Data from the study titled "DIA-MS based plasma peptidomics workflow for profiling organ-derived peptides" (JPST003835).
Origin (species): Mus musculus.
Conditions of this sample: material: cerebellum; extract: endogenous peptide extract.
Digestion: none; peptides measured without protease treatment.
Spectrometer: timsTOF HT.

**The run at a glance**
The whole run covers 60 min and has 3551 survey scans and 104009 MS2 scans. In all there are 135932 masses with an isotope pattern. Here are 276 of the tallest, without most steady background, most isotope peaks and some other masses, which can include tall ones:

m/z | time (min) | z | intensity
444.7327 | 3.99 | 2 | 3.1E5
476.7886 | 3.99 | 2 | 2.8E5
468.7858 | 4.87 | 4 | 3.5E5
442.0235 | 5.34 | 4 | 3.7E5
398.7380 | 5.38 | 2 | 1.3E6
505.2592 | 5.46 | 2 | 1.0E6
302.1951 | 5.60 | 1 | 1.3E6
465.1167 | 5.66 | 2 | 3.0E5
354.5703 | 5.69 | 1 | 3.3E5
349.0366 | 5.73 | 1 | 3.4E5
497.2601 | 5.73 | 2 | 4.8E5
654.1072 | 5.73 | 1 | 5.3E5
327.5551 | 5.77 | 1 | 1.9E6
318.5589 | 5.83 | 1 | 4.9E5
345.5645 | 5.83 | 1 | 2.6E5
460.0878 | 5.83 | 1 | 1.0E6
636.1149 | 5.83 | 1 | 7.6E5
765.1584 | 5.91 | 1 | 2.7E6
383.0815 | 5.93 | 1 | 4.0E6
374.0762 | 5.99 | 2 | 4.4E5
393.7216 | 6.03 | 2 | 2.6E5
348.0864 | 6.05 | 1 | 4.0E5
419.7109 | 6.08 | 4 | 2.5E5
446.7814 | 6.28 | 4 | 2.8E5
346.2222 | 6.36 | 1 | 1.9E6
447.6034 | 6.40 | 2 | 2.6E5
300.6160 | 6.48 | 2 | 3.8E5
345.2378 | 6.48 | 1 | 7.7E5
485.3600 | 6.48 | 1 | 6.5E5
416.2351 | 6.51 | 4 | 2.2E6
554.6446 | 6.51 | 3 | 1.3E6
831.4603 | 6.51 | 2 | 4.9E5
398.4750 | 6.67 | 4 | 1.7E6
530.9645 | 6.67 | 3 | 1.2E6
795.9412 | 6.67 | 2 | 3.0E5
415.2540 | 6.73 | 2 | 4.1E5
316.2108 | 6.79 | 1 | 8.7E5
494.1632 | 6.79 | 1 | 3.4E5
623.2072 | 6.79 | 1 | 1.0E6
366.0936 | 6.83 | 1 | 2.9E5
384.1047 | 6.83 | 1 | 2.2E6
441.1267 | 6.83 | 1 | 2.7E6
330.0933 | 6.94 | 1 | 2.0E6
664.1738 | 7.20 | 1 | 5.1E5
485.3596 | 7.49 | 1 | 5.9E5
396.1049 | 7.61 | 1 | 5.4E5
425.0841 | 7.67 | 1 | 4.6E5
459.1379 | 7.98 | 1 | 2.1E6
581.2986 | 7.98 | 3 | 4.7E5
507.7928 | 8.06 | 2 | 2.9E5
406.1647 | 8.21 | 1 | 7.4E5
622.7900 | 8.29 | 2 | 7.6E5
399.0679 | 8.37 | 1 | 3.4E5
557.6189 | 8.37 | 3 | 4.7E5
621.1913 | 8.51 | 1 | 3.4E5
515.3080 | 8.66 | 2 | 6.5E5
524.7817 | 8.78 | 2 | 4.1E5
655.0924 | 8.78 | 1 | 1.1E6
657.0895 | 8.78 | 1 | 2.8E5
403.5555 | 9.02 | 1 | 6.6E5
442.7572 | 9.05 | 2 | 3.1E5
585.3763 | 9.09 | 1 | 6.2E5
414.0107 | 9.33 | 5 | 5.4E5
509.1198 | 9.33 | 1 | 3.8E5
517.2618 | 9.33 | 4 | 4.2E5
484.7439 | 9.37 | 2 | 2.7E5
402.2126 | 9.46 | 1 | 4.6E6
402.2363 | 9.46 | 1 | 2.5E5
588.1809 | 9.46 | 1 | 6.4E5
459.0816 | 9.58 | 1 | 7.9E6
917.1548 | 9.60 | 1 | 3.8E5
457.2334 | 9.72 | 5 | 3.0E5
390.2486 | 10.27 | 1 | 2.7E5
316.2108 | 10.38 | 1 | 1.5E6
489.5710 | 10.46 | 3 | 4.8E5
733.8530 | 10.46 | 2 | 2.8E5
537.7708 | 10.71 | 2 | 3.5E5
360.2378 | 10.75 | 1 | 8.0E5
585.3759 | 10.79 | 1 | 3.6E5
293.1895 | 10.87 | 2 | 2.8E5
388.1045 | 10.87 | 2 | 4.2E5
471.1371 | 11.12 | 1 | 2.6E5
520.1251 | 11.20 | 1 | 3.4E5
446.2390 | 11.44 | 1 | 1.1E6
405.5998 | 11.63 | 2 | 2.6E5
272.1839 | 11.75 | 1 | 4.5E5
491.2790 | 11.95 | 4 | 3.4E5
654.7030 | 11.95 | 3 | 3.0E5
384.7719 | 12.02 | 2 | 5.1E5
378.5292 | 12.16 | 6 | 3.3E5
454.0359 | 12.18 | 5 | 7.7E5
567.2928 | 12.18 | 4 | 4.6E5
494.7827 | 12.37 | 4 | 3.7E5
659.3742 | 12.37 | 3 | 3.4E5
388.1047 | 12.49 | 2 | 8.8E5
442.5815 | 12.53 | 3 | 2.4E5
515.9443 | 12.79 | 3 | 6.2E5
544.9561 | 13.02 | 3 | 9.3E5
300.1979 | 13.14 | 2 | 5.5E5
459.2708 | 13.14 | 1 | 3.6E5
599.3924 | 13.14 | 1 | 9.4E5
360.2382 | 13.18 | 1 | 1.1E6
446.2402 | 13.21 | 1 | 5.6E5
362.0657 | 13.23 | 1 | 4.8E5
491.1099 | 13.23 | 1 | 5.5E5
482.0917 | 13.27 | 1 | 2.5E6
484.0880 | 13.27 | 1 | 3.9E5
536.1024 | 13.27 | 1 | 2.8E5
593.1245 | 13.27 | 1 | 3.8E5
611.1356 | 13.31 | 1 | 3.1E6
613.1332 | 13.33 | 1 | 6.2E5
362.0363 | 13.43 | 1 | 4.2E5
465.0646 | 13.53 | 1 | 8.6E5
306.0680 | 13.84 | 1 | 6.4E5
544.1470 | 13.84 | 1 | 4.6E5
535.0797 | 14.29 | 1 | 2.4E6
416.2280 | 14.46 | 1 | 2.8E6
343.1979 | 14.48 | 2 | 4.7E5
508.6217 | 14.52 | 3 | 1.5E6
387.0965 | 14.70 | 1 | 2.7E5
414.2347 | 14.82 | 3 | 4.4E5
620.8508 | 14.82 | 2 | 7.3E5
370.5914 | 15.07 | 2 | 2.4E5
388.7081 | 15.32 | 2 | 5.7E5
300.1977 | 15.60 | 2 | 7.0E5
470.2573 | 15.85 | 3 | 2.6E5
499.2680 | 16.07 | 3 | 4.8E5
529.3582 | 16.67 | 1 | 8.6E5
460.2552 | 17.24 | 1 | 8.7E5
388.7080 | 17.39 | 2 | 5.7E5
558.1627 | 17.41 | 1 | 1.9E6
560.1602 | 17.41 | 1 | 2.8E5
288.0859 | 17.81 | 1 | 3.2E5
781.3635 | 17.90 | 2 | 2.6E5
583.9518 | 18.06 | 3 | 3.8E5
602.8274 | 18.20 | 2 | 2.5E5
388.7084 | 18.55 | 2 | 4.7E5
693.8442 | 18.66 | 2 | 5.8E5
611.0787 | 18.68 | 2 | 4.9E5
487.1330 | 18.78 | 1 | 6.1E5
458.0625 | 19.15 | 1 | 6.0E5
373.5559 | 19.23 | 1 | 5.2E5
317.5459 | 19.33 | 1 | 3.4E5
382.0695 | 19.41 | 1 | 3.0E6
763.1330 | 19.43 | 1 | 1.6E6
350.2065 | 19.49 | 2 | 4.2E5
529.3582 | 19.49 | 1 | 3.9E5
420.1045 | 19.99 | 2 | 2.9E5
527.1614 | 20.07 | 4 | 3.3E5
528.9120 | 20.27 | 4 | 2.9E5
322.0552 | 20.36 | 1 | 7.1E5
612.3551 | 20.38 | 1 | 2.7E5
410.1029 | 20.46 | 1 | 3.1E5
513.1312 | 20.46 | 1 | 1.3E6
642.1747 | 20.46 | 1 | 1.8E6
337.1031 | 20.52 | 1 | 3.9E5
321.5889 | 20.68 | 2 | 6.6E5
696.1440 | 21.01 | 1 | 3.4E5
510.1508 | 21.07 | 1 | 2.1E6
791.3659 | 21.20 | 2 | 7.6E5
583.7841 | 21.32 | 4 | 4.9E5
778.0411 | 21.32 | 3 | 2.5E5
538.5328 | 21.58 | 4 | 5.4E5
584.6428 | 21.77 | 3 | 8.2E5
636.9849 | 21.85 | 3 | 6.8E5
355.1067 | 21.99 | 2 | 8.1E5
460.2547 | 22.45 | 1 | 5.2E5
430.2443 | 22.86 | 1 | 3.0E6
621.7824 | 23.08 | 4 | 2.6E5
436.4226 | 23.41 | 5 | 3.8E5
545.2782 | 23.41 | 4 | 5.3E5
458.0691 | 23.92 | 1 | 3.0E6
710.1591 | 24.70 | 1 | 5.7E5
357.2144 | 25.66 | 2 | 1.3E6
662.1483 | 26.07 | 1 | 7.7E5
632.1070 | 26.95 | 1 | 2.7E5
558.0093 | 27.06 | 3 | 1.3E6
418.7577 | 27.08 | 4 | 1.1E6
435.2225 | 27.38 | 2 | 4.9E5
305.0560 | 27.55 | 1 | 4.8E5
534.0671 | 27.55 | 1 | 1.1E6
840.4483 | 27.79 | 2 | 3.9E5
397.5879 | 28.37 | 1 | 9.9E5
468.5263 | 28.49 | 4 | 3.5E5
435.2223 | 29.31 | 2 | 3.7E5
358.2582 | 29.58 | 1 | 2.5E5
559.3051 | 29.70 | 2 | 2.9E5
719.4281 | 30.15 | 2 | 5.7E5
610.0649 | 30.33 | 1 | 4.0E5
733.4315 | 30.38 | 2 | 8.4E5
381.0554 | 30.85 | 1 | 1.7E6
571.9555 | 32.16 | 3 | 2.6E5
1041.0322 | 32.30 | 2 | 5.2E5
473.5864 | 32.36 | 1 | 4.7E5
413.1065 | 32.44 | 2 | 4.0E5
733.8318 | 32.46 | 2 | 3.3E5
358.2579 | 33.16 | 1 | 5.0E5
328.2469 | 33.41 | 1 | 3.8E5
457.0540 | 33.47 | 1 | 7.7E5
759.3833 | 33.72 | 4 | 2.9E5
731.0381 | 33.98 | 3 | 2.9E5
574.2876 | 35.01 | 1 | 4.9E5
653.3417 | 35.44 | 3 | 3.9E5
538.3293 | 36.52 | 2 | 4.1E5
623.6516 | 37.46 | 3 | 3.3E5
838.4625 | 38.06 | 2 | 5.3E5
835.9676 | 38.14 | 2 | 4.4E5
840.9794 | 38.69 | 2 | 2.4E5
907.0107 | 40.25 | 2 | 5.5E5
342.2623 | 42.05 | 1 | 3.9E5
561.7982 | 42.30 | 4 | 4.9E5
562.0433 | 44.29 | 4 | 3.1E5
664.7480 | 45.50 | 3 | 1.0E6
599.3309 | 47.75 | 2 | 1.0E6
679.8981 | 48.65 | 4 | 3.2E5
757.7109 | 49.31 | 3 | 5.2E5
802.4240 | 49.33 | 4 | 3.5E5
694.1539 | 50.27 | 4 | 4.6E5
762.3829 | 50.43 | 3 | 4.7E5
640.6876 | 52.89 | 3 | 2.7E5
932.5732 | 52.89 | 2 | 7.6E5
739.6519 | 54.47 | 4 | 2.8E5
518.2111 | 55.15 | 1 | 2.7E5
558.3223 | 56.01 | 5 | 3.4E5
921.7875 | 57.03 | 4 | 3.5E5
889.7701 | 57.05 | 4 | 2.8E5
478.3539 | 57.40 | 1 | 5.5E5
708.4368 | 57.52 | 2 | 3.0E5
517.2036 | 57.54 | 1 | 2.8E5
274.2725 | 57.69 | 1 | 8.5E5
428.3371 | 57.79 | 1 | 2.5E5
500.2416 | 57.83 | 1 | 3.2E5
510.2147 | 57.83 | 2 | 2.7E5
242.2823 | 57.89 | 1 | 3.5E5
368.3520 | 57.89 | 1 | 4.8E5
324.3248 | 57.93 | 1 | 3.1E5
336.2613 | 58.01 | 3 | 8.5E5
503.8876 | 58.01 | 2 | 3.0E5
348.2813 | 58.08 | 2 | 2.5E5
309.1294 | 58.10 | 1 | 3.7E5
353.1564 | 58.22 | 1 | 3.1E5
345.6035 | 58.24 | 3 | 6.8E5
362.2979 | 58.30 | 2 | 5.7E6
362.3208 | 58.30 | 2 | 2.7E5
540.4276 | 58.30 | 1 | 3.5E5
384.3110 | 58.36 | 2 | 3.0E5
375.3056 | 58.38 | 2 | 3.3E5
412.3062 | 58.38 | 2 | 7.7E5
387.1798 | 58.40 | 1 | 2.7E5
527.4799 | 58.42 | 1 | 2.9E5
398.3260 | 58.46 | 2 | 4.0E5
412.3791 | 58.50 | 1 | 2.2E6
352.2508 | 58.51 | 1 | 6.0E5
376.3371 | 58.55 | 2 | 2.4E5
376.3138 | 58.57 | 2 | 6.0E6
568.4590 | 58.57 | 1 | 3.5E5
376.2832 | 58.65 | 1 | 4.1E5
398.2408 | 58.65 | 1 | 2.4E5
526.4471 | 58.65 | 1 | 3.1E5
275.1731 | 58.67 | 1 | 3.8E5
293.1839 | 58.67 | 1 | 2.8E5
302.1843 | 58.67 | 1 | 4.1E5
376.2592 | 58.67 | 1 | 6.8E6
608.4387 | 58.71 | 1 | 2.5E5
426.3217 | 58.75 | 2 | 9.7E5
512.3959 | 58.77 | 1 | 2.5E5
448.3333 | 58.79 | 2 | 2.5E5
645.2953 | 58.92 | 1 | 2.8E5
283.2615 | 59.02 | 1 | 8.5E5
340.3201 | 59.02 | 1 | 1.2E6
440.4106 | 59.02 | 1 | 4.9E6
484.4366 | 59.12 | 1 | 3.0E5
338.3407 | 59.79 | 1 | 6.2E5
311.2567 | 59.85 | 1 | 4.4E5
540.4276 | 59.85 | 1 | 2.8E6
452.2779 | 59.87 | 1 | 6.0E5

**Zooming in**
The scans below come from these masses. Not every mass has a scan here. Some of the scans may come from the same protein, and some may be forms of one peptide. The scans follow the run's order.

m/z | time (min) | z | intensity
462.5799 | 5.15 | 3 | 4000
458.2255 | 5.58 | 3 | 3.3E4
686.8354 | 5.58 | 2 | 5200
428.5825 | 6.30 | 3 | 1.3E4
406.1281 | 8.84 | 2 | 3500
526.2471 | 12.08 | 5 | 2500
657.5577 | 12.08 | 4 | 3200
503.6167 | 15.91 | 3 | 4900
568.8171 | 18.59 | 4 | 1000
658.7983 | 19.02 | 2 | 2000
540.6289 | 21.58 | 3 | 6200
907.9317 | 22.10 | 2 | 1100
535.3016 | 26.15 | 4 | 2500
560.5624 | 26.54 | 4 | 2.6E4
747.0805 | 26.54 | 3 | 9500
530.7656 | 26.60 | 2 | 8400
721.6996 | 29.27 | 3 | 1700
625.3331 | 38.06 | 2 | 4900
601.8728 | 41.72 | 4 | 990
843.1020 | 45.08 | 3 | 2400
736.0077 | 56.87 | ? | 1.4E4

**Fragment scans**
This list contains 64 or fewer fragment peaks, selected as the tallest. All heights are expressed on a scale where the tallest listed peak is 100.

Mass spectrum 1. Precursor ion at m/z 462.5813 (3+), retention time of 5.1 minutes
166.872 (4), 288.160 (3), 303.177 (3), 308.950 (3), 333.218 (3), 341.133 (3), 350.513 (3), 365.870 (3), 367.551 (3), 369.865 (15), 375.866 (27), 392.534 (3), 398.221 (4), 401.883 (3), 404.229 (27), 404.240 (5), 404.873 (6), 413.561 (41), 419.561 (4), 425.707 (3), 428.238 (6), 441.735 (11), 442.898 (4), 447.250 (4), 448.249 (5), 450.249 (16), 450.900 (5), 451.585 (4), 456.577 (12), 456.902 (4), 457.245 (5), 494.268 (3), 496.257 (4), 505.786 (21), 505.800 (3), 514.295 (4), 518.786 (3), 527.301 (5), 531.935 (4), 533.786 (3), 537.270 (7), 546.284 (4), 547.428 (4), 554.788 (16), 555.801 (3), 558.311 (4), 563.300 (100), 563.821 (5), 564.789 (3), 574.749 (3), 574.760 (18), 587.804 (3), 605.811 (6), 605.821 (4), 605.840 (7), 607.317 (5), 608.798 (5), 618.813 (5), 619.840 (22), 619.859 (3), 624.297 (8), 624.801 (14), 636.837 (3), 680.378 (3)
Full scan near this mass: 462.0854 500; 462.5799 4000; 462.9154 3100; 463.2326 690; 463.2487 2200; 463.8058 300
Peaks accounted for:
- y11^2+, 537.270
- b10^2+, 441.735
- b11^2+ +K, 505.786
- b12^2+ +D, 563.300
- b13^2+ +L, 619.840
- b12-NH3^2+, 554.788
- parent-H2O^3+, 456.577
- parent-NH3^3+, 456.902
Likeliest peptide: GVRGGGGRGQKDLE - high, 90%
Protein: Transcription elongation factor A protein-like 5 (Tceal5, Q8CCT4)

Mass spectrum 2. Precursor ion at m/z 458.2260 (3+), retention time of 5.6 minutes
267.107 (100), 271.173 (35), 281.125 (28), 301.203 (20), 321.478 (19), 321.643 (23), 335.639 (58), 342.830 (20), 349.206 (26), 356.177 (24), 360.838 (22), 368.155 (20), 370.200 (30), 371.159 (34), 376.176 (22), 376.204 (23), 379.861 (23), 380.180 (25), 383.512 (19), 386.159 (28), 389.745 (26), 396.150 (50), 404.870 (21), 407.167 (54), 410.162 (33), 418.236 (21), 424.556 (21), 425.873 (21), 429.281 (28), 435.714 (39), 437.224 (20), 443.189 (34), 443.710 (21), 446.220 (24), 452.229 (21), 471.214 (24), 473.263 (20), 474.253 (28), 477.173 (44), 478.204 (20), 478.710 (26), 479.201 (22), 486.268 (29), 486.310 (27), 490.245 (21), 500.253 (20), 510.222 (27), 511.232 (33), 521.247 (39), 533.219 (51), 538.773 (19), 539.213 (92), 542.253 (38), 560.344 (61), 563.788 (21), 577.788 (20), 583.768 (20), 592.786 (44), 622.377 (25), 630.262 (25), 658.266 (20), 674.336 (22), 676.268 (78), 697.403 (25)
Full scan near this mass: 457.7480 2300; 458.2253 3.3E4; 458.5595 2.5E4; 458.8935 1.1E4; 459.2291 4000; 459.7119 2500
Peaks accounted for:
- y6, 560.344
- y7 +H, 697.403
- y7^2+, 349.206
- b2 +[Acetyl]-TH, 281.125
- b3 +E, 410.162
- b4 +E, 539.213
- b5 +H, 676.268
- b6^2+ +H, 407.167
- b8^2+ +AA, 478.204
- b9^2+ +K, 542.253
- b10^2+ +T, 592.786
- b5-H2O, 658.266
- b10-H2O^2+, 583.768
- parent-H2O^3+, 452.229
- internal HEE, 396.150
Likeliest peptide: [Acetyl]-THEEHHAAKTLG - very high, 99%
Protein: ATP-dependent 6-phosphofructokinase, muscle type (Pfkm, P47857)

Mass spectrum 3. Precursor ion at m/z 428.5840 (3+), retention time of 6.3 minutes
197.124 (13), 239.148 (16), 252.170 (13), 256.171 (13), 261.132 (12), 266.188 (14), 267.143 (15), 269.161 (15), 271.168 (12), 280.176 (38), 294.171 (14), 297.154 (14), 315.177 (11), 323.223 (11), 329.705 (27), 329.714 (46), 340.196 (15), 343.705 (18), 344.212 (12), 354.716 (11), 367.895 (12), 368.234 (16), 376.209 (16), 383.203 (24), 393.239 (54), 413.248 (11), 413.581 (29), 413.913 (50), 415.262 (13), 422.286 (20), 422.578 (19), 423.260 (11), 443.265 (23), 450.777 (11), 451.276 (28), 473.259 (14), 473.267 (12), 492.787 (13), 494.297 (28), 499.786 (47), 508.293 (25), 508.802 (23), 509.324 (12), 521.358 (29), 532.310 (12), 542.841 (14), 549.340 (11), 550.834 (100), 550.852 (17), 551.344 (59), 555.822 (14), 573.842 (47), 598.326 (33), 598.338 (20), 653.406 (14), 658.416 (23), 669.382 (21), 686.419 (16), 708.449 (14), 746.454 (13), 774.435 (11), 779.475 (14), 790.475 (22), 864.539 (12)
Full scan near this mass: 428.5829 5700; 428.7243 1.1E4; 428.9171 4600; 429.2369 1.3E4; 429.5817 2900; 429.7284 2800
Peaks accounted for:
- y2 +LH, 269.161
- y4 +GG, 383.203
- y6 +SK, 598.326
- y11^2+, 573.842
- b3 +HVR, 393.239
- b3^2+, 197.124
- b5^2+ +PP, 294.171
- b6 +V, 686.419
- b6^2+, 343.705
- b8^2+ +SK, 451.276
- b10^2+ +GG, 508.293
- y7-H2O^2+, 340.196
- b3-NH3, 376.209
- b4-NH3, 473.259
- b6-NH3, 669.382
- b10-NH3^2+, 499.786
- b11-H2O^2+, 555.822
- a6, 658.416
- parent-H2O^3+, 422.578
Likeliest peptide: HVRPPVSKGGLH - very high, 99%
Protein: ATP-dependent 6-phosphofructokinase, muscle type (Pfkm, P47857)

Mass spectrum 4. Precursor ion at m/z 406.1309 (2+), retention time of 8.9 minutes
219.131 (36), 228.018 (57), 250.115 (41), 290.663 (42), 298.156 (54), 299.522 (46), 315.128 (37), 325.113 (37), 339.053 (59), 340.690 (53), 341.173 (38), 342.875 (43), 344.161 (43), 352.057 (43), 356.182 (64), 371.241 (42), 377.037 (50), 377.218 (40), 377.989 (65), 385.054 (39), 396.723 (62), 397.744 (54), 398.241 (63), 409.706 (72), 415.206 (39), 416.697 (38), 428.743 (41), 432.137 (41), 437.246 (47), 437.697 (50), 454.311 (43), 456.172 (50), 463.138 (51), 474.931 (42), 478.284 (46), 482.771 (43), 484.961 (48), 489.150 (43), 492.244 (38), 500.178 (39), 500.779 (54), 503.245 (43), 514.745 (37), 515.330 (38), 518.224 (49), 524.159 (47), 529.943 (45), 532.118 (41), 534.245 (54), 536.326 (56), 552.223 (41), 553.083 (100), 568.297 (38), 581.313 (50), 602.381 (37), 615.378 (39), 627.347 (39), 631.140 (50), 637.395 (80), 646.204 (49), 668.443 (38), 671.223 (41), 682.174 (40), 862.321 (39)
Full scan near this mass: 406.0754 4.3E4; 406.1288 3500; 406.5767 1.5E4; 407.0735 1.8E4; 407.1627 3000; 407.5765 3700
Peaks accounted for: -
Likeliest peptide: unassigned

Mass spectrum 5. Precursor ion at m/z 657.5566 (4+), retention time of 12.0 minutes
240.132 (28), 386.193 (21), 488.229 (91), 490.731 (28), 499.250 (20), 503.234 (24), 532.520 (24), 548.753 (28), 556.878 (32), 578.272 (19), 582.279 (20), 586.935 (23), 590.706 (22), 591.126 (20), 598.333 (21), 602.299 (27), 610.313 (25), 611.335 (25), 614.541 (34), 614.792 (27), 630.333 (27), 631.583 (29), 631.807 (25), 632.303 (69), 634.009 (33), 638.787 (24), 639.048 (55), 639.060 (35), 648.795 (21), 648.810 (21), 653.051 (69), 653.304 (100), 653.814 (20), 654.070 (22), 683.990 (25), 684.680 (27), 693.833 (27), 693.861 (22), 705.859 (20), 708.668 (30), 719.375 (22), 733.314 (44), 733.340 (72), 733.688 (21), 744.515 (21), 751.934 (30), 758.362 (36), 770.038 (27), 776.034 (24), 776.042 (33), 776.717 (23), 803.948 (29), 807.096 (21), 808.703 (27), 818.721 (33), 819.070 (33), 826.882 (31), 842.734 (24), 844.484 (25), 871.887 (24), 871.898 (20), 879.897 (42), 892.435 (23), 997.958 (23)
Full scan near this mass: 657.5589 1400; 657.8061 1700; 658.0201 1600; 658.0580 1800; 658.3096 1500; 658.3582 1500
Peaks accounted for:
- y7, 733.314
- y9^2+ +NK, 488.229
- y13^2+, 693.833
- y14^2+ +E, 758.362
- y16^2+ +EN, 879.897
- y16^3+, 586.935
- y18^3+ +YK, 683.990
- y21^3+ +EKF, 818.721
- b4, 578.272
- b13^2+, 826.882
- b15^3+ +NK, 632.303
- b19^3+, 770.038
- b7-H2O^2+, 490.731
- parent-H2O^4+, 653.051
- parent-NH3^4+, 653.304
Likeliest peptide: [Acetyl]-MEKFYKENEGKPENKGRAEDEG - high, 90%
Protein: Transcription elongation factor A protein-like 5 (Tceal5, Q8CCT4)

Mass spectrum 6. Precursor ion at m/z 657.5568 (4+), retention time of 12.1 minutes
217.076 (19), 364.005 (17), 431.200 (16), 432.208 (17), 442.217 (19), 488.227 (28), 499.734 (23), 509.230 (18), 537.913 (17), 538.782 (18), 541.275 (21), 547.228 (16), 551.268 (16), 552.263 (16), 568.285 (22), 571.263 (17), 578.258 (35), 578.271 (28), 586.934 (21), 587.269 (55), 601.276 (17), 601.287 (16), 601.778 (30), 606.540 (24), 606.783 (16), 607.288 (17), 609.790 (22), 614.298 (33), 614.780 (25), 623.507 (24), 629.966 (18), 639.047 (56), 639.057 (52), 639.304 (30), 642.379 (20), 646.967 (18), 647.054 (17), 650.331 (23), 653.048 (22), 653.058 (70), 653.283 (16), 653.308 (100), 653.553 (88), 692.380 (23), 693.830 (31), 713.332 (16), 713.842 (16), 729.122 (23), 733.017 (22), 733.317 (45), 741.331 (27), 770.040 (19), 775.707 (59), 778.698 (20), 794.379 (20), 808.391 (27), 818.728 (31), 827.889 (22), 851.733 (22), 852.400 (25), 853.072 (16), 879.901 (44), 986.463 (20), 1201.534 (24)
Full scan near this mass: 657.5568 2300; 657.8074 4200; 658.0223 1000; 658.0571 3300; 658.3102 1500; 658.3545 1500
Same precursor as scan 5 and at about the same time. Recurring here: scan 5's b4, b19^3+, y7, y9^2+, y13^2+, y16^2+, y16^3+ and y21^3+.
Peaks accounted for:
- y7, 733.317
- y9^2+ +NK, 488.227
- y11 +PE, 1201.534
- y11^2+, 601.276
- y13^2+ +GK, 693.830
- y16^2+ +ENE, 879.901
- y16^3+, 586.934
- y19^3+ +FYK, 733.017
- y20^3+ +K, 775.707
- y21^3+ +E, 818.728
- y21^4+, 614.298
- b3 +[Acetyl]-MEK, 431.200
- b4 +F, 578.258
- b5 +Y, 741.331
- b7^2+ +KE, 499.734
- b11^2+, 713.842
- b19^3+, 770.040
- b20^3+ +D, 808.391
- b6-NH3, 852.400
- a5, 713.332
- parent-H2O^4+, 653.058
- parent-NH3^4+, 653.308
- parent-NH3^4+ isotope, 653.553
Likeliest peptide: [Acetyl]-MEKFYKENEGKPENKGRAEDEG - very high, 99%
Protein: Transcription elongation factor A protein-like 5 (Tceal5, Q8CCT4)

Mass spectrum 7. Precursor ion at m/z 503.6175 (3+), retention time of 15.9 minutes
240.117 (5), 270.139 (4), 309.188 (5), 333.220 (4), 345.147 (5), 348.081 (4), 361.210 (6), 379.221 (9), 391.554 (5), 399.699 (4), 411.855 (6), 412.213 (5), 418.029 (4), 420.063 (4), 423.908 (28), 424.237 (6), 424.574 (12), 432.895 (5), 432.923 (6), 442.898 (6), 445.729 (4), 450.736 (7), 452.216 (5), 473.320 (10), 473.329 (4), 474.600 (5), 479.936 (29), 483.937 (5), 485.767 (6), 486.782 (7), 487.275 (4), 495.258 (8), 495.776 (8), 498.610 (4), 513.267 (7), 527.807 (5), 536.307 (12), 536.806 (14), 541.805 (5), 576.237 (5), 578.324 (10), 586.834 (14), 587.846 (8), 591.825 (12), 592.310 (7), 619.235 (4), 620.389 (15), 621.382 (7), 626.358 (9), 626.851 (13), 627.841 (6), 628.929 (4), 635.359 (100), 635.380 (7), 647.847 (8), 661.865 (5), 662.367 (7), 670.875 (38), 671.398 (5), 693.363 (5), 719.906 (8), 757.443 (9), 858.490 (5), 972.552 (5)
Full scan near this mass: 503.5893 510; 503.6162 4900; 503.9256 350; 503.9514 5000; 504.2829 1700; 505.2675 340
Peaks accounted for:
- y4, 473.320
- y5 +F, 620.389
- y6 +H, 757.443
- y6^2+, 379.221
- y7 +T, 858.490
- y8 +N, 972.552
- y9^2+ +V, 536.307
- y10^2+ +T, 586.834
- y11^2+ +P, 635.359
- y11^3+, 423.908
- y12^2+ +A, 670.875
- y13^3+ +P, 479.936
- y10-NH3^2+, 578.324
- y11-H2O^2+, 626.358
- y11-NH3^2+, 626.851
- y12-H2O^2+, 661.865
- y12-NH3^2+, 662.367
- internal PTVNT, 513.267
- y9^2+ isotope, 536.806
Likeliest peptide: APAPTVNTHFGKLR - very high, 99%
Protein: Neuroligin-3 (Nlgn3, Q8BYM5)

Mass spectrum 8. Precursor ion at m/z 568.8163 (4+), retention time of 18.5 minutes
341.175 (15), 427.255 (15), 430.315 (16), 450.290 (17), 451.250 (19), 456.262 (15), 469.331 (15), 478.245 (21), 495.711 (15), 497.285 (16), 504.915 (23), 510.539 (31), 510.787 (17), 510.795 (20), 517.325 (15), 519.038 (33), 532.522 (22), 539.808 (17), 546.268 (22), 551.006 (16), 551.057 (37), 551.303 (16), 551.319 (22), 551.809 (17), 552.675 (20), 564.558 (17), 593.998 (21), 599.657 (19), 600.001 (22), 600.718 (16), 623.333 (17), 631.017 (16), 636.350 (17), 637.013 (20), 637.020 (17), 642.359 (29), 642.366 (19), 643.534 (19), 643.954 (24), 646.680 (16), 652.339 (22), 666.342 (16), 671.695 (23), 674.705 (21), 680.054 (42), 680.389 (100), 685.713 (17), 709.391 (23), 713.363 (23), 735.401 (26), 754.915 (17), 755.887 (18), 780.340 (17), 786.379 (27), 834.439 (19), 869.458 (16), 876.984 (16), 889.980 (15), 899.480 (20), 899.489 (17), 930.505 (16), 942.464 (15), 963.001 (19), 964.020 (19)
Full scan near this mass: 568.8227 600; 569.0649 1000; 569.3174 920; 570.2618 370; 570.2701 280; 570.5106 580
Peaks accounted for:
- y8^2+, 450.290
- y16^3+, 599.657
- y17^3+ +K, 642.359
- y18^3+ +I, 680.054
- y19^4+ +Y, 551.057
- b8, 930.505
- b18^3+, 671.695
- b19^3+ +L, 709.391
- y16-H2O^2+, 889.980
- parent-NH3^4+, 564.558
- y18^3+ isotope, 680.389
Likeliest peptide: AYIKNSRPEANEALERGLLK - moderate, 75%
Protein: Chloride intracellular channel protein 4 (Clic4, Q9QYB1), if the peptide is right

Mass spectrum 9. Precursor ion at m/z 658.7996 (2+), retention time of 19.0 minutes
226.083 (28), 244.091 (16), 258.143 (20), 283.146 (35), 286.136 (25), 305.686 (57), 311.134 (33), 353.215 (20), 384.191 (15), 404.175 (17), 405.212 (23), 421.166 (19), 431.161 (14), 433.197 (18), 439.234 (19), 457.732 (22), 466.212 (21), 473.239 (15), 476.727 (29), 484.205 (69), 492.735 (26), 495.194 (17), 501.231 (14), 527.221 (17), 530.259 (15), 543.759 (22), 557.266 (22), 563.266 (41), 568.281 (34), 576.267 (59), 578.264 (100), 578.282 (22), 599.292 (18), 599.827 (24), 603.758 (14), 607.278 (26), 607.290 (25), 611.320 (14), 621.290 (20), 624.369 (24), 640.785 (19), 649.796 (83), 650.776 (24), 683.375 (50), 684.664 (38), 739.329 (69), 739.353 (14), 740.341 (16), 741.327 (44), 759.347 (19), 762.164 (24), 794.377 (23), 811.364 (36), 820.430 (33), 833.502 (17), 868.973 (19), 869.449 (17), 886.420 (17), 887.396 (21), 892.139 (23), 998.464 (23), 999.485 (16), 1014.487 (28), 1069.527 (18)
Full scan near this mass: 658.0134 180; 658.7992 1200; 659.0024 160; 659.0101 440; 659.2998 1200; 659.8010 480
Peaks accounted for:
- y5, 576.267
- y6 +Y, 739.329
- y8 +KF, 1014.487
- b4, 578.264
- b5 +Y, 741.327
- b7 +KE, 998.464
- y9-H2O^2+, 563.266
- parent-H2O^2+, 649.796
- internal EKF, 405.212
- internal KFY, 439.234
- internal KENE, 501.231
- internal EKFY, 568.281
Likeliest peptide: [Acetyl]-MEKFYKENEG - high, 95%
Protein: Transcription elongation factor A protein-like 5 (Tceal5, Q8CCT4)

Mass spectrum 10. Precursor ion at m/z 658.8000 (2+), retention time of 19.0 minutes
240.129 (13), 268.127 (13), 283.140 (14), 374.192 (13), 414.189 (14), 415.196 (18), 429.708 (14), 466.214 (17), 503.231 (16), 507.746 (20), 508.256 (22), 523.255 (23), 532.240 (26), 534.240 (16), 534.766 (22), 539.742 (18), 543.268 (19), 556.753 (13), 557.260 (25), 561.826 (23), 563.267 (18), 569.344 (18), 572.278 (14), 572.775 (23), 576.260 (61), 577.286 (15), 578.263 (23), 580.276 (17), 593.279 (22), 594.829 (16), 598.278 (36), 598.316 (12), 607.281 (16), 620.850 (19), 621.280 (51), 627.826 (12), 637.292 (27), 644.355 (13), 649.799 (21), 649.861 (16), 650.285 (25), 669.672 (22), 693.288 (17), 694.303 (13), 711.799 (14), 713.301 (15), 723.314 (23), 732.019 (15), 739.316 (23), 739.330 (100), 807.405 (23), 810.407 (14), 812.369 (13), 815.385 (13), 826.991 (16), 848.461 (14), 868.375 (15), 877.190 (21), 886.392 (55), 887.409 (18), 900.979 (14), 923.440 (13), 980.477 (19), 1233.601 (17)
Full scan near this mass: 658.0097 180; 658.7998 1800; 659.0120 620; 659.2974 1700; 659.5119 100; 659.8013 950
Same precursor as scan 9 and at about the same time. The peaks in common include that scan's b4, y5 and y6.
Peaks accounted for:
- y5, 576.260
- y6 +Y, 739.330
- y7 +F, 886.392
- y8^2+ +K, 507.746
- y9^2+ +E, 572.278
- b4, 578.263
- b8^2+, 556.753
- b9^2+ +E, 621.280
- y7-H2O, 868.375
- y9-H2O^2+, 563.267
- b5-H2O, 723.314
- parent-H2O^2+, 649.799
- parent-NH3^2+, 650.285
Likeliest peptide: [Acetyl]-MEKFYKENEG - very high, 99%
Protein: Transcription elongation factor A protein-like 5 (Tceal5, Q8CCT4)

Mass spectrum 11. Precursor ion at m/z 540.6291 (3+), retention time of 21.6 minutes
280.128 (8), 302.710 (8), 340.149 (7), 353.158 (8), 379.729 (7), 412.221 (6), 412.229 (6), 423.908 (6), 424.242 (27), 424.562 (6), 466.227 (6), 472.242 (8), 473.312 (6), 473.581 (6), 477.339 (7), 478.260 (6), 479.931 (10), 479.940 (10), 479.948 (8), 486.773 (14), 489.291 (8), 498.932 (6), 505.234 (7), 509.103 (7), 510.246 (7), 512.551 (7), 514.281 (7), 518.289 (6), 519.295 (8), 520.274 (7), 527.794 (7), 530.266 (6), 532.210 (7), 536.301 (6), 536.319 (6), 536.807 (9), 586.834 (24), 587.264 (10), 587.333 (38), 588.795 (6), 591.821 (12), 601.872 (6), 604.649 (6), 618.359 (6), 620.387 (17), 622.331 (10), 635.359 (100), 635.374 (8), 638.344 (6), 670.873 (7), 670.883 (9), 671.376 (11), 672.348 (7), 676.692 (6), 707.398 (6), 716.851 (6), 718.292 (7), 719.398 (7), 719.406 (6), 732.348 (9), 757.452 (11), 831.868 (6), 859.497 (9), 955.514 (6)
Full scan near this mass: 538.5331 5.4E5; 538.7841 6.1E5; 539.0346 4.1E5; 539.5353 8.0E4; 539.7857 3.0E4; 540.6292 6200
Relative to scan 7, the neutral mass is about 111.03 Da heavier. Shared peaks include that scan's y4, y5, y6, y9^2+, y10^2+, y11^2+, y12^2+ and y13^3+.
Peaks accounted for:
- y4, 473.312
- y5 +F, 620.387
- y6 +H, 757.452
- y8^2+ +NT, 486.773
- y9^2+ +V, 536.301
- y10^2+ +T, 586.834
- y11^2+ +P, 635.359
- y12^2+ +A, 670.873
- y13^2+ +P, 719.398
- y13^3+, 479.940
- b3 +[Gln->pyro-Glu]-QAP, 280.128
- y8-NH3, 955.514
- y8-NH3^2+, 478.260
- y9-NH3^2+, 527.794
- internal NTH, 353.158
- internal PTVN, 412.221
- y12^2+ isotope, 671.376
Likeliest peptide: [Gln->pyro-Glu]-QAPAPTVNTHFGKLR - very high, 99%
Protein: Neuroligin-3 (Nlgn3, Q8BYM5)

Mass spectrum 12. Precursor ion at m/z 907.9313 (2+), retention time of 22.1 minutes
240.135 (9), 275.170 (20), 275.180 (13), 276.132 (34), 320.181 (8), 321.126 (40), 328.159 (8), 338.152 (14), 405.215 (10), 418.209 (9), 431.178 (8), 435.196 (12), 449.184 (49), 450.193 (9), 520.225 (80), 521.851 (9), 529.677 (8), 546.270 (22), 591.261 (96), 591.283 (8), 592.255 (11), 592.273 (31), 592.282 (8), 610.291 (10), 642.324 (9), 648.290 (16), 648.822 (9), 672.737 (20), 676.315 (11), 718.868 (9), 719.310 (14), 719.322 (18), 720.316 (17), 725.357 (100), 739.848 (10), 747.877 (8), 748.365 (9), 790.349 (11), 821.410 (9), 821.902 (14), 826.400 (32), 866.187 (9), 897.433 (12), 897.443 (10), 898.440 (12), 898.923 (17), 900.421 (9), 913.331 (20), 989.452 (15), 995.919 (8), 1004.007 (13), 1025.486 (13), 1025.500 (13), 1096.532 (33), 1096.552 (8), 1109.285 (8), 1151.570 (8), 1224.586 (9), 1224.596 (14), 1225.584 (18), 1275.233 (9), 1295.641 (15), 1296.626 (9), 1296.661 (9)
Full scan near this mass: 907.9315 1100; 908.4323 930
Peaks accounted for:
- y3 +AKG, 275.170
- y7, 725.357
- y8 +T, 826.400
- y9 +A, 897.443
- y10 +Q, 1025.500
- y11 +A, 1096.532
- y13 +GA, 1224.596
- y14 +A, 1295.641
- y16^2+ +QA, 747.877
- y17^2+ +F, 821.410
- b2 +[Acetyl]-MF, 321.126
- b3 +Q, 449.184
- b4 +A, 520.225
- b5 +A, 591.261
- b6 +G, 648.290
- b7 +A, 719.322
- b8 +A, 790.349
- b10 +QA, 989.452
- y6-H2O, 610.291
- b3-H2O, 431.178
- b9-H2O, 900.421
- parent-H2O^2+, 898.923
- internal FQ, 276.132
- internal QAAG, 328.159
- internal FQAA, 418.209
Likeliest peptide: [Acetyl]-MFQAAGAAQATPSHEAKG - very high, 99%
Protein: LIM domain-containing protein 2 (Limd2, Q8BGB5)

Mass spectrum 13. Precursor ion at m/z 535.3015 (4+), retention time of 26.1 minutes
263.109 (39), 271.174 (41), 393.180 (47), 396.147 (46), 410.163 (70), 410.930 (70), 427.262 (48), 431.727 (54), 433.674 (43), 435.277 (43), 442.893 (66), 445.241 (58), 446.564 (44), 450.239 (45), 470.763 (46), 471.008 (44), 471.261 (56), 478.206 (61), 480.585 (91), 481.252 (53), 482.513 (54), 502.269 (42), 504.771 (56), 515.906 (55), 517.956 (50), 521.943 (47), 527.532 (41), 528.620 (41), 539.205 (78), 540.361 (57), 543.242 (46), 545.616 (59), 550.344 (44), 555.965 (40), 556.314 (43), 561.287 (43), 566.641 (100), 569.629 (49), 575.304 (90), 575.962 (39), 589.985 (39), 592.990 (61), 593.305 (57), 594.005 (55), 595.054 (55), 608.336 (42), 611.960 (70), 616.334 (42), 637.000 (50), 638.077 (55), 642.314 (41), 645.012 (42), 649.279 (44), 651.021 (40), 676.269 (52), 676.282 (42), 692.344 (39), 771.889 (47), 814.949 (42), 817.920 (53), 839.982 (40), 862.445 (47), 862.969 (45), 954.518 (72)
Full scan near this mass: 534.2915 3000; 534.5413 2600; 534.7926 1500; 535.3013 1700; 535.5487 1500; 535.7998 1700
Relative to scan 2, the neutral mass is about 765.52 Da heavier. Recurring here: that scan's b3, b4, b5 and b8^2+.
Peaks accounted for:
- b3 +[Acetyl]-THE, 410.163
- b4 +E, 539.205
- b5 +H, 676.269
- b8^2+ +HAA, 478.206
- b16^2+, 862.445
- b16^3+, 575.304
- b18^2+ +IA, 954.518
- b2-H2O, 263.109
- b7-H2O^2+, 433.674
- b15-H2O^2+, 817.920
Likeliest peptide: [Acetyl]-THEEHHAAKTLGIGKAIAVL - high, 90%
Protein: ATP-dependent 6-phosphofructokinase, muscle type (Pfkm, P47857)

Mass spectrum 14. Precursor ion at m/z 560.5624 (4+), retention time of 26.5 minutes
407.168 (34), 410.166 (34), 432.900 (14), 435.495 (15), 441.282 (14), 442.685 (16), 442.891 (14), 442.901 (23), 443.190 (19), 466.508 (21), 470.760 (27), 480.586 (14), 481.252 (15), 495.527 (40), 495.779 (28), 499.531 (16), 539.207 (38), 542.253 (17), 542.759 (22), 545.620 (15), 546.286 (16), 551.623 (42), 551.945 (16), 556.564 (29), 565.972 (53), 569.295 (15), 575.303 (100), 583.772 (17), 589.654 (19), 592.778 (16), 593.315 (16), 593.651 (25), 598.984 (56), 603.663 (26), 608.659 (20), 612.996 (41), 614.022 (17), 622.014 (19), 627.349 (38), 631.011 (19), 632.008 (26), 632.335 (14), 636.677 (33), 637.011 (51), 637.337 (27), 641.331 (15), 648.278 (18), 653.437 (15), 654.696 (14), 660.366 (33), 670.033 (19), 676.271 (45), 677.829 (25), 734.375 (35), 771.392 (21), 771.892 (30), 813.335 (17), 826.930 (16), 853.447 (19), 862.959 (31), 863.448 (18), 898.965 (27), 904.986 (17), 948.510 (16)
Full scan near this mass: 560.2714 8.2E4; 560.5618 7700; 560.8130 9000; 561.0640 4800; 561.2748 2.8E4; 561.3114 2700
Compared with scan 13, this peptide measures about 101.04 Da heavier. Recurring here: that scan's b3, b4, b5 and b16^3+.
Peaks accounted for:
- b3 +[Acetyl]-THE, 410.166
- b4 +E, 539.207
- b5 +H, 676.271
- b6 +H, 813.335
- b6^2+, 407.168
- b7^2+ +A, 442.685
- b9^2+ +AK, 542.253
- b10^2+ +T, 592.778
- b12^2+ +LG, 677.829
- b13^2+ +I, 734.375
- b15^2+ +GK, 826.930
- b15^3+, 551.623
- b16^3+ +A, 575.303
- b17^3+ +I, 612.996
- b18^3+ +A, 636.677
- b10-H2O^2+, 583.772
- b16-H2O^2+, 853.447
- a5, 648.278
- b9^2+ isotope, 542.759
- b18^3+ isotope, 637.011
Likeliest peptide: [Acetyl]-THEEHHAAKTLGIGKAIAVLT - very high, 99%
Protein: ATP-dependent 6-phosphofructokinase, muscle type (Pfkm, P47857)

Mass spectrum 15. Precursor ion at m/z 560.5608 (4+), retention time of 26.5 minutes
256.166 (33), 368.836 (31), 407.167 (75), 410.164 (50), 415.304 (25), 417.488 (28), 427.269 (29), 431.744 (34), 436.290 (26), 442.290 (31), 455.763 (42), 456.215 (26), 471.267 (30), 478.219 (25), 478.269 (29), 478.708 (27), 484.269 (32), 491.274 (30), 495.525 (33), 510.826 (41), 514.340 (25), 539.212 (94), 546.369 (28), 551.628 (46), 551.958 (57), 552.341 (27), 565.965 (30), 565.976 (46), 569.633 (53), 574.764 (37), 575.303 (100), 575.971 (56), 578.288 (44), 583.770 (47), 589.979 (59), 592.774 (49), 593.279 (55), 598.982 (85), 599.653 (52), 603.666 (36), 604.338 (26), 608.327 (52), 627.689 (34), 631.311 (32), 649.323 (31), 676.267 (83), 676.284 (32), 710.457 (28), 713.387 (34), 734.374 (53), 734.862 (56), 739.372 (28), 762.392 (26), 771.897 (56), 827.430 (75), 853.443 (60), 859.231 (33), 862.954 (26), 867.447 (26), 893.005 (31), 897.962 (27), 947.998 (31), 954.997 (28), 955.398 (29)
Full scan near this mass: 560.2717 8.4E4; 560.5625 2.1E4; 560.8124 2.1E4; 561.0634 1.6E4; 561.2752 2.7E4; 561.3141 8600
The same precursor as scan 14 and at about the same time. Shared peaks include that scan's b3, b4, b5, b6^2+, b10^2+, b13^2+, b15^3+ and b16^3+.
Peaks accounted for:
- b3 +[Acetyl]-THE, 410.164
- b4 +E, 539.212
- b5 +H, 676.267
- b6^2+ +H, 407.167
- b8 +AA, 955.398
- b10^2+ +KT, 592.774
- b11^2+ +L, 649.323
- b13^2+ +GI, 734.374
- b15^3+ +GK, 551.628
- b16^3+ +A, 575.303
- b10-H2O^2+, 583.770
- b16-H2O^2+, 853.443
- internal AIA, 256.166
- b15^3+ isotope, 551.958
- b10^2+ isotope, 593.279
Likeliest peptide: [Acetyl]-THEEHHAAKTLGIGKAIAVLT - very high, 99%
Protein: ATP-dependent 6-phosphofructokinase, muscle type (Pfkm, P47857)

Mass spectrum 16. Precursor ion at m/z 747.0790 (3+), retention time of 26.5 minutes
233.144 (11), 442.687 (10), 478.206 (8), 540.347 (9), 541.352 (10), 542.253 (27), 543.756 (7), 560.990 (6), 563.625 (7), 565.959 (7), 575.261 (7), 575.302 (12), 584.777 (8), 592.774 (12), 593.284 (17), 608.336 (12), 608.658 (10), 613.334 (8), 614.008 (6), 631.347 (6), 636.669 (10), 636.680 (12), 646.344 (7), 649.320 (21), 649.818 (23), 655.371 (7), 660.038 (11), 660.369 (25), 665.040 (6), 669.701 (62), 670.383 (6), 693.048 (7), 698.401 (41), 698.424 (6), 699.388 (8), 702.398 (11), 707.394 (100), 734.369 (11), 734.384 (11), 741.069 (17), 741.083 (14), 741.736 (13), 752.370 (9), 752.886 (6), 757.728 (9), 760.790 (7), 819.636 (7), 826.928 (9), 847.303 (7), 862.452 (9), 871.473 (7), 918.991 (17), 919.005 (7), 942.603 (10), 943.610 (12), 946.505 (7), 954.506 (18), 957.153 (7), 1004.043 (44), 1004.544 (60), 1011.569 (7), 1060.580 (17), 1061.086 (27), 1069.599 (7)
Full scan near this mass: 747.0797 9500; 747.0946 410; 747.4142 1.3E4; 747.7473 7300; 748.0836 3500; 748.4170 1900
The same neutral mass as scan 15, at another charge and at about the same time. The peaks in common include scan 15's b10^2+, b11^2+ and b13^2+.
Peaks accounted for:
- y10, 942.603
- y20^3+, 699.388
- b7^2+, 442.687
- b8^2+ +A, 478.206
- b9^2+ +K, 542.253
- b10^2+ +T, 592.774
- b11^2+ +L, 649.320
- b13^2+ +GI, 734.369
- b15^2+ +GK, 826.928
- b16^2+ +A, 862.452
- b17^2+ +I, 918.991
- b18^2+ +A, 954.506
- b19^2+ +V, 1004.043
- b20^2+ +L, 1060.580
- parent-H2O^3+, 741.069
- b11^2+ isotope, 649.818
- y10 isotope, 943.610
- b19^2+ isotope, 1004.544
- b20^2+ isotope, 1061.086
Likeliest peptide: [Acetyl]-THEEHHAAKTLGIGKAIAVLT - very high, 99%
Protein: ATP-dependent 6-phosphofructokinase, muscle type (Pfkm, P47857)

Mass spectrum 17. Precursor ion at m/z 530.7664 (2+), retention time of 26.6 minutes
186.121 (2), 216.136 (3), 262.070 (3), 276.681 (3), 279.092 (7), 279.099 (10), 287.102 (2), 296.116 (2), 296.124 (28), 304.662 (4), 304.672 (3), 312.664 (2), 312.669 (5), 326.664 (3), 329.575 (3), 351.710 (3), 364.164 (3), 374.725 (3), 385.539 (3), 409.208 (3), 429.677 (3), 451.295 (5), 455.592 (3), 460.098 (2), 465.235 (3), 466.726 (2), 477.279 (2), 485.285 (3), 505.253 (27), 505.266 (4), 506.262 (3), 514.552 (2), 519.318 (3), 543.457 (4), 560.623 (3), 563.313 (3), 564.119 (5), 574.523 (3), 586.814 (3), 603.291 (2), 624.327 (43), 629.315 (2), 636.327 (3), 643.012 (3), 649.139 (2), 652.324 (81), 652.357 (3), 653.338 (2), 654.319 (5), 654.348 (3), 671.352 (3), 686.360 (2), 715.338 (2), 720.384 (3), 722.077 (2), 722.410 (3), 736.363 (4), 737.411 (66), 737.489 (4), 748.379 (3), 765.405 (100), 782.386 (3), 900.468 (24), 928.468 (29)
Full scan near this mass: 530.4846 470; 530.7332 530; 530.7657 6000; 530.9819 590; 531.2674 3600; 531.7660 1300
Peaks accounted for:
- y2 +YN, 296.124
- y3 +I, 409.208
- b4, 505.253
- b5 +F, 652.324
- b5^2+, 326.664
- b6 +I, 765.405
- b7 +Y, 928.468
- y2-NH3, 279.099
- b6-NH3, 748.379
- a5, 624.327
- a6, 737.411
- a7, 900.468
Likeliest peptide: SRFNFIYN - very high, 98%
Protein: Cleavage and polyadenylation specificity factor subunit 5 (Nudt21, Q9CQF3)

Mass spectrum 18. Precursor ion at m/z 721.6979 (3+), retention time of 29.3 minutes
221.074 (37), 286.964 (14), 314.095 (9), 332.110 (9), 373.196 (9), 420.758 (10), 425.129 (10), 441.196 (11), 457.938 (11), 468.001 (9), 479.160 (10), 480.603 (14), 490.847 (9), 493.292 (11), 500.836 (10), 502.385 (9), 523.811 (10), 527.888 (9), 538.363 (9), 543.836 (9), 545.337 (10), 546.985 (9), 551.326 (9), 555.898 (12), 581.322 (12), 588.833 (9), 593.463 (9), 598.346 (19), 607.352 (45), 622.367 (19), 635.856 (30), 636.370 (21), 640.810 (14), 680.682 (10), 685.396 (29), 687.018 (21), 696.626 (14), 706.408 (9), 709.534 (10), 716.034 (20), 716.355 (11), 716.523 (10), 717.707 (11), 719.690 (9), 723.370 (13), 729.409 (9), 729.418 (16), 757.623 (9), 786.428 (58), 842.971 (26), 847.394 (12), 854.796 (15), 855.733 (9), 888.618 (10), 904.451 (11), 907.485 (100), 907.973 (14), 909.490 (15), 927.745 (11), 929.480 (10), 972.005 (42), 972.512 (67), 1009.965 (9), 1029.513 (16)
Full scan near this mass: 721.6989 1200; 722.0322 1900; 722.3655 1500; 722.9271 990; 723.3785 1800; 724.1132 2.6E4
Peaks accounted for:
- y2 +DS, 221.074
- y4 +EE, 479.160
- b9^2+, 493.292
- b11^2+ +DL, 607.352
- b12^2+ +G, 635.856
- b13^2+ +V, 685.396
- b15^2+ +SD, 786.428
- b16^2+ +L, 842.971
- b17^2+ +E, 907.485
- b18^2+ +E, 972.005
- b19^2+ +D, 1029.513
- y3-H2O, 332.110
- b11-H2O^2+, 598.346
- parent-NH3^3+, 716.034
- b18^2+ isotope, 972.512
Likeliest peptide: SAKRTVQLTDLGVSDLEEDS - high, 90%
Protein: ATP-dependent RNA helicase DDX55 (Ddx55, Q6ZPL9)

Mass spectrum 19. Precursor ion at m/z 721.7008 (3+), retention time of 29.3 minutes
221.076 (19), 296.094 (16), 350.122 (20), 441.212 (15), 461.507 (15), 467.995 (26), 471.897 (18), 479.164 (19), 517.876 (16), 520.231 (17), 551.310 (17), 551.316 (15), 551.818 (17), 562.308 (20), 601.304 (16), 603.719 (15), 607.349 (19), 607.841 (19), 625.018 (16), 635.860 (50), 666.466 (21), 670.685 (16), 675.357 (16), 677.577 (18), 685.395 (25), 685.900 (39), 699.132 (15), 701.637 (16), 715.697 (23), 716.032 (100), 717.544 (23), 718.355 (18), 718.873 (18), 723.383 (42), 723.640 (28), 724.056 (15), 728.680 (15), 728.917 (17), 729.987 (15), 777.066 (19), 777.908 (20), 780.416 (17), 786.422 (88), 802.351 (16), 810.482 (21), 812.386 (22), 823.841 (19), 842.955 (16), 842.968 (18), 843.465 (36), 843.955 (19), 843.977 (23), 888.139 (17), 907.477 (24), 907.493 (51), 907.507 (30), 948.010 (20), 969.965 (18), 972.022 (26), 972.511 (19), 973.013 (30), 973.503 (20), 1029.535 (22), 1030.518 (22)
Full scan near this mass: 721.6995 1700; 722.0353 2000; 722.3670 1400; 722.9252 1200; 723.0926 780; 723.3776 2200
Same precursor as scan 18 and at about the same time. The peaks in common include scan 18's b13^2+, b15^2+, b16^2+, b17^2+, b18^2+, b19^2+, y2 and y4.
Peaks accounted for:
- y2 +DS, 221.076
- y3 +E, 350.122
- y4 +E, 479.164
- b11^2+, 607.349
- b12^2+ +G, 635.860
- b13^2+ +V, 685.395
- b14^2+ +S, 728.917
- b15^2+ +D, 786.422
- b16^2+ +L, 842.968
- b17^2+ +E, 907.493
- b18^2+ +E, 972.022
- b19^2+ +D, 1029.535
- b15-NH3^2+, 777.908
- parent-H2O^3+, 715.697
- parent-NH3^3+, 716.032
- b13^2+ isotope, 685.900
- b16^2+ isotope, 843.465
Likeliest peptide: SAKRTVQLTDLGVSDLEEDS - high, 90%
Protein: ATP-dependent RNA helicase DDX55 (Ddx55, Q6ZPL9)

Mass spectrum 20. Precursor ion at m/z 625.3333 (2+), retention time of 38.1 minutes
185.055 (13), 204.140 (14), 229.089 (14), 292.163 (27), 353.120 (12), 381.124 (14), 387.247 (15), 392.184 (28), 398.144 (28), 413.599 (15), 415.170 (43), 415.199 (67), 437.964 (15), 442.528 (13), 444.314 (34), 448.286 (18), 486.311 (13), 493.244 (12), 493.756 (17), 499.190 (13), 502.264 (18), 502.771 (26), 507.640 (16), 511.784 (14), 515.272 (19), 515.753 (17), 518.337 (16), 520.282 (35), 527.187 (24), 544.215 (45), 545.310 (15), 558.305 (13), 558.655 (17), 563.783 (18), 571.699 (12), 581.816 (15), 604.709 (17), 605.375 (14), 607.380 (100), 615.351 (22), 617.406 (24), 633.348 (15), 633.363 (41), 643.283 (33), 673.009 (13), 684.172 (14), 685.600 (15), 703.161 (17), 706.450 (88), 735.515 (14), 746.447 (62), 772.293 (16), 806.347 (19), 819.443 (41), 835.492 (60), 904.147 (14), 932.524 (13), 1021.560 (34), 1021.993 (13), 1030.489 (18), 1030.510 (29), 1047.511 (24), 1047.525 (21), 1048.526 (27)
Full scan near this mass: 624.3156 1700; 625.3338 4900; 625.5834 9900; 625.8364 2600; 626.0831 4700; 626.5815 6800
Peaks accounted for:
- y4, 444.314
- y5 +Y, 607.380
- y6 +V, 706.450
- y7 +E, 835.492
- y8 +W, 1021.560
- b3 +NNW, 415.170
- b4 +E, 544.215
- b5 +V, 643.283
- b6 +Y, 806.347
- b8 +KL, 1047.525
- y8-NH3^2+, 502.771
- b3-NH3, 398.144
- b4-NH3, 527.187
- b8-NH3, 1030.489
- b8-NH3^2+, 515.753
- internal EVY, 392.184
- internal WEV, 415.199
- internal YKLL, 518.337
Likeliest peptide: NNWEVYKLLA - very high, 99%
Protein: ATP-dependent 6-phosphofructokinase, muscle type (Pfkm, P47857)

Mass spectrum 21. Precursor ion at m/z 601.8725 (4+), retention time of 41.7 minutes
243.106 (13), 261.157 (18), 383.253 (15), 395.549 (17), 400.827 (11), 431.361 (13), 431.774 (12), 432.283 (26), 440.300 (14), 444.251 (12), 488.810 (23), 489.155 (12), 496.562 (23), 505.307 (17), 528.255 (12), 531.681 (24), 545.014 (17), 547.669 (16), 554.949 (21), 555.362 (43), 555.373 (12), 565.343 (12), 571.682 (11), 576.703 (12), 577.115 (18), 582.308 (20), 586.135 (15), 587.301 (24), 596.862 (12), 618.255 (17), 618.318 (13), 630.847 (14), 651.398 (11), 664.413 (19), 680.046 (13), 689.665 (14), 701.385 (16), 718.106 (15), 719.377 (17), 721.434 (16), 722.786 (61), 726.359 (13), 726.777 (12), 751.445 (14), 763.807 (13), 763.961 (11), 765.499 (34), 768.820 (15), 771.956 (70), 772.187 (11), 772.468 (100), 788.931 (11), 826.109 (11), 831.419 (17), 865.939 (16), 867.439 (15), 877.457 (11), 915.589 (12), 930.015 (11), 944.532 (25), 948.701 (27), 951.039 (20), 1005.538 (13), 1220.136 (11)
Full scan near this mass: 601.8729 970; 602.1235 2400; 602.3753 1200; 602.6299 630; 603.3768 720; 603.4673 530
Peaks accounted for:
- y5, 555.362
- y7 +PL, 765.499
- y7^2+, 383.253
- y8^2+ +P, 431.774
- y21^3+, 722.786
- b12^2+, 651.398
- b15^2+ +LAG, 771.956
- b22^3+, 763.807
- internal LGIR, 440.300
Likeliest peptide: THLGIRLPLRSGLAGPPLGLRLP - high, 90%
Protein: Beta-secretase 1 (Bace1, P56818)

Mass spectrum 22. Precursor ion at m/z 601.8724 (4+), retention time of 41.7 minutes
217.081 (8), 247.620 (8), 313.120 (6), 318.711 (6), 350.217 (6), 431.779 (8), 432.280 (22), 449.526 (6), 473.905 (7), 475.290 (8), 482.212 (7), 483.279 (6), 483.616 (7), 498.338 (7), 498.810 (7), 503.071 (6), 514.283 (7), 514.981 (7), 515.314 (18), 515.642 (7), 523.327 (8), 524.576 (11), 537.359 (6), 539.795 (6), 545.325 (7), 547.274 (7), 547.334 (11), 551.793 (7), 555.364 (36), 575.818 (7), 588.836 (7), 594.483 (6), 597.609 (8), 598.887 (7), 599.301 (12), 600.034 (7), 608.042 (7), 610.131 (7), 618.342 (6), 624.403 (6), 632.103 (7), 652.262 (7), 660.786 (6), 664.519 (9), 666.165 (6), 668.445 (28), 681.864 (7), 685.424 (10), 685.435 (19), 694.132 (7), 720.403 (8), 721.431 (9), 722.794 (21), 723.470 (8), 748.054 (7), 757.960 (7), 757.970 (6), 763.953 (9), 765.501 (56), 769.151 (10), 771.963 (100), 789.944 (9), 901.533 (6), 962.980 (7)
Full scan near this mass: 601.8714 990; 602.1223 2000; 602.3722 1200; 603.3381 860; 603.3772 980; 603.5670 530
The same precursor as scan 21 and at about the same time. Recurring here: scan 21's b15^2+, y5, y7, y8^2+ and y21^3+.
Peaks accounted for:
- y4, 498.338
- y5 +G, 555.364
- y6 +L, 668.445
- y7 +P, 765.501
- y8^2+ +P, 431.779
- y21^3+, 722.794
- b15^2+, 771.963
- b15^3+, 514.981
- b16^3+ +P, 547.334
- parent-NH3^4+, 597.609
Likeliest peptide: THLGIRLPLRSGLAGPPLGLRLP - high, 90%
Protein: Beta-secretase 1 (Bace1, P56818)

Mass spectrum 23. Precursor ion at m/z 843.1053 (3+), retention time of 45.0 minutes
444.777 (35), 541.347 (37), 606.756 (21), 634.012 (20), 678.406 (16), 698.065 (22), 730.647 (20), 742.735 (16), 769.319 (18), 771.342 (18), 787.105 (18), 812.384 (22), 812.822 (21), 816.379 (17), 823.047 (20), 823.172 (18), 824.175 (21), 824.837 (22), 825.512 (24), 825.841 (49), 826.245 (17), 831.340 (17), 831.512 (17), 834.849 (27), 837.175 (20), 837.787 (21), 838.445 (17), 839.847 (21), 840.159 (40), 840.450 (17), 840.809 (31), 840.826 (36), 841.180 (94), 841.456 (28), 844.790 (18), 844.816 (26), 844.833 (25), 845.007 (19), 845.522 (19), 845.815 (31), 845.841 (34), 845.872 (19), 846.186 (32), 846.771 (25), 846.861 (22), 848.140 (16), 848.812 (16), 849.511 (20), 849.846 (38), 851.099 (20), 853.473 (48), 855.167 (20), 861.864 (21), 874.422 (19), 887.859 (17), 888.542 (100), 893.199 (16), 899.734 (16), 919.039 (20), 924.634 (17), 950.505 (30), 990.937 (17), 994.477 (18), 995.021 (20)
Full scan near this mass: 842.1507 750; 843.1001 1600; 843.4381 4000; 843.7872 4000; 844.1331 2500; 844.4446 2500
Peaks accounted for:
- y5, 541.347
- y6 +H, 678.406
- y8 +PL, 888.542
- y8^2+, 444.777
- b6, 769.319
- b10^2+, 606.756
Likeliest peptide: [Acetyl]-MEHVTEGAWESLQVPLHPRVLG - high, 90%
Protein: ATP-dependent RNA helicase DDX55 (Ddx55, Q6ZPL9)

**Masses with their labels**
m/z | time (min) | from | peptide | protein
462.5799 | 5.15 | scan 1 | GVRGGGGRGQKDLE | Tceal5
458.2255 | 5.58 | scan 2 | [Acetyl]-THEEHHAAKTLG | Pfkm
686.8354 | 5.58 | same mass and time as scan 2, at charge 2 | [Acetyl]-THEEHHAAKTLG | Pfkm
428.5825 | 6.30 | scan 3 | HVRPPVSKGGLH | Pfkm
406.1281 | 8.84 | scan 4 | not assigned | -
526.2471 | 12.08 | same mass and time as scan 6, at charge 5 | [Acetyl]-MEKFYKENEGKPENKGRAEDEG | Tceal5
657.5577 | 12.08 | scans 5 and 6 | [Acetyl]-MEKFYKENEGKPENKGRAEDEG | Tceal5
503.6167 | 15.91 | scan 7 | APAPTVNTHFGKLR | Nlgn3
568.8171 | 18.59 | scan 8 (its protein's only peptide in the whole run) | AYIKNSRPEANEALERGLLK (uncertain) | Clic4, if the peptide is right (rests on one peptide)
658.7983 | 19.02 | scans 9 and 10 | [Acetyl]-MEKFYKENEG | Tceal5
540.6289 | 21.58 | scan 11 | [Gln->pyro-Glu]-QAPAPTVNTHFGKLR | Nlgn3
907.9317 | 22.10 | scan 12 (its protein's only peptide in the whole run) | [Acetyl]-MFQAAGAAQATPSHEAKG | Limd2 (rests on one peptide)
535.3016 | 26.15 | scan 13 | [Acetyl]-THEEHHAAKTLGIGKAIAVL | Pfkm
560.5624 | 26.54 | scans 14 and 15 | [Acetyl]-THEEHHAAKTLGIGKAIAVLT | Pfkm
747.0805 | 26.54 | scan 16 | [Acetyl]-THEEHHAAKTLGIGKAIAVLT | Pfkm
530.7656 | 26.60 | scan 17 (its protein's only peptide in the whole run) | SRFNFIYN | Nudt21 (rests on one peptide)
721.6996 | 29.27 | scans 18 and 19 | SAKRTVQLTDLGVSDLEEDS | Ddx55
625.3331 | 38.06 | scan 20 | NNWEVYKLLA | Pfkm
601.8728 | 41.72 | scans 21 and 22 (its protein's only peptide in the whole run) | THLGIRLPLRSGLAGPPLGLRLP | Bace1 (rests on one peptide)
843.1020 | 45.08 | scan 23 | [Acetyl]-MEHVTEGAWESLQVPLHPRVLG | Ddx55
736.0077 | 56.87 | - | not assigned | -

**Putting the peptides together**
- Scans 1, 5, 6, 9 and 10: 3 peptides of Transcription elongation factor A protein-like 5 (Tceal5, Q8CCT4). These scans cover residues 1-22 and 182-195 of its 200 residues.
- Scans 2, 3, 13, 14, 15, 16 and 20: 5 peptides of ATP-dependent 6-phosphofructokinase, muscle type (Pfkm, P47857). These scans cover residues 2-22 and 380-401 of its 780 residues.
- Scans 7 and 11: 2 peptides of Neuroligin-3 (Nlgn3, Q8BYM5). These scans cover residues 35-49 of its 825 residues.
- Scans 18, 19 and 23: 2 peptides of ATP-dependent RNA helicase DDX55 (Ddx55, Q6ZPL9). These scans cover residues 1-22 and 581-600 of its 600 residues.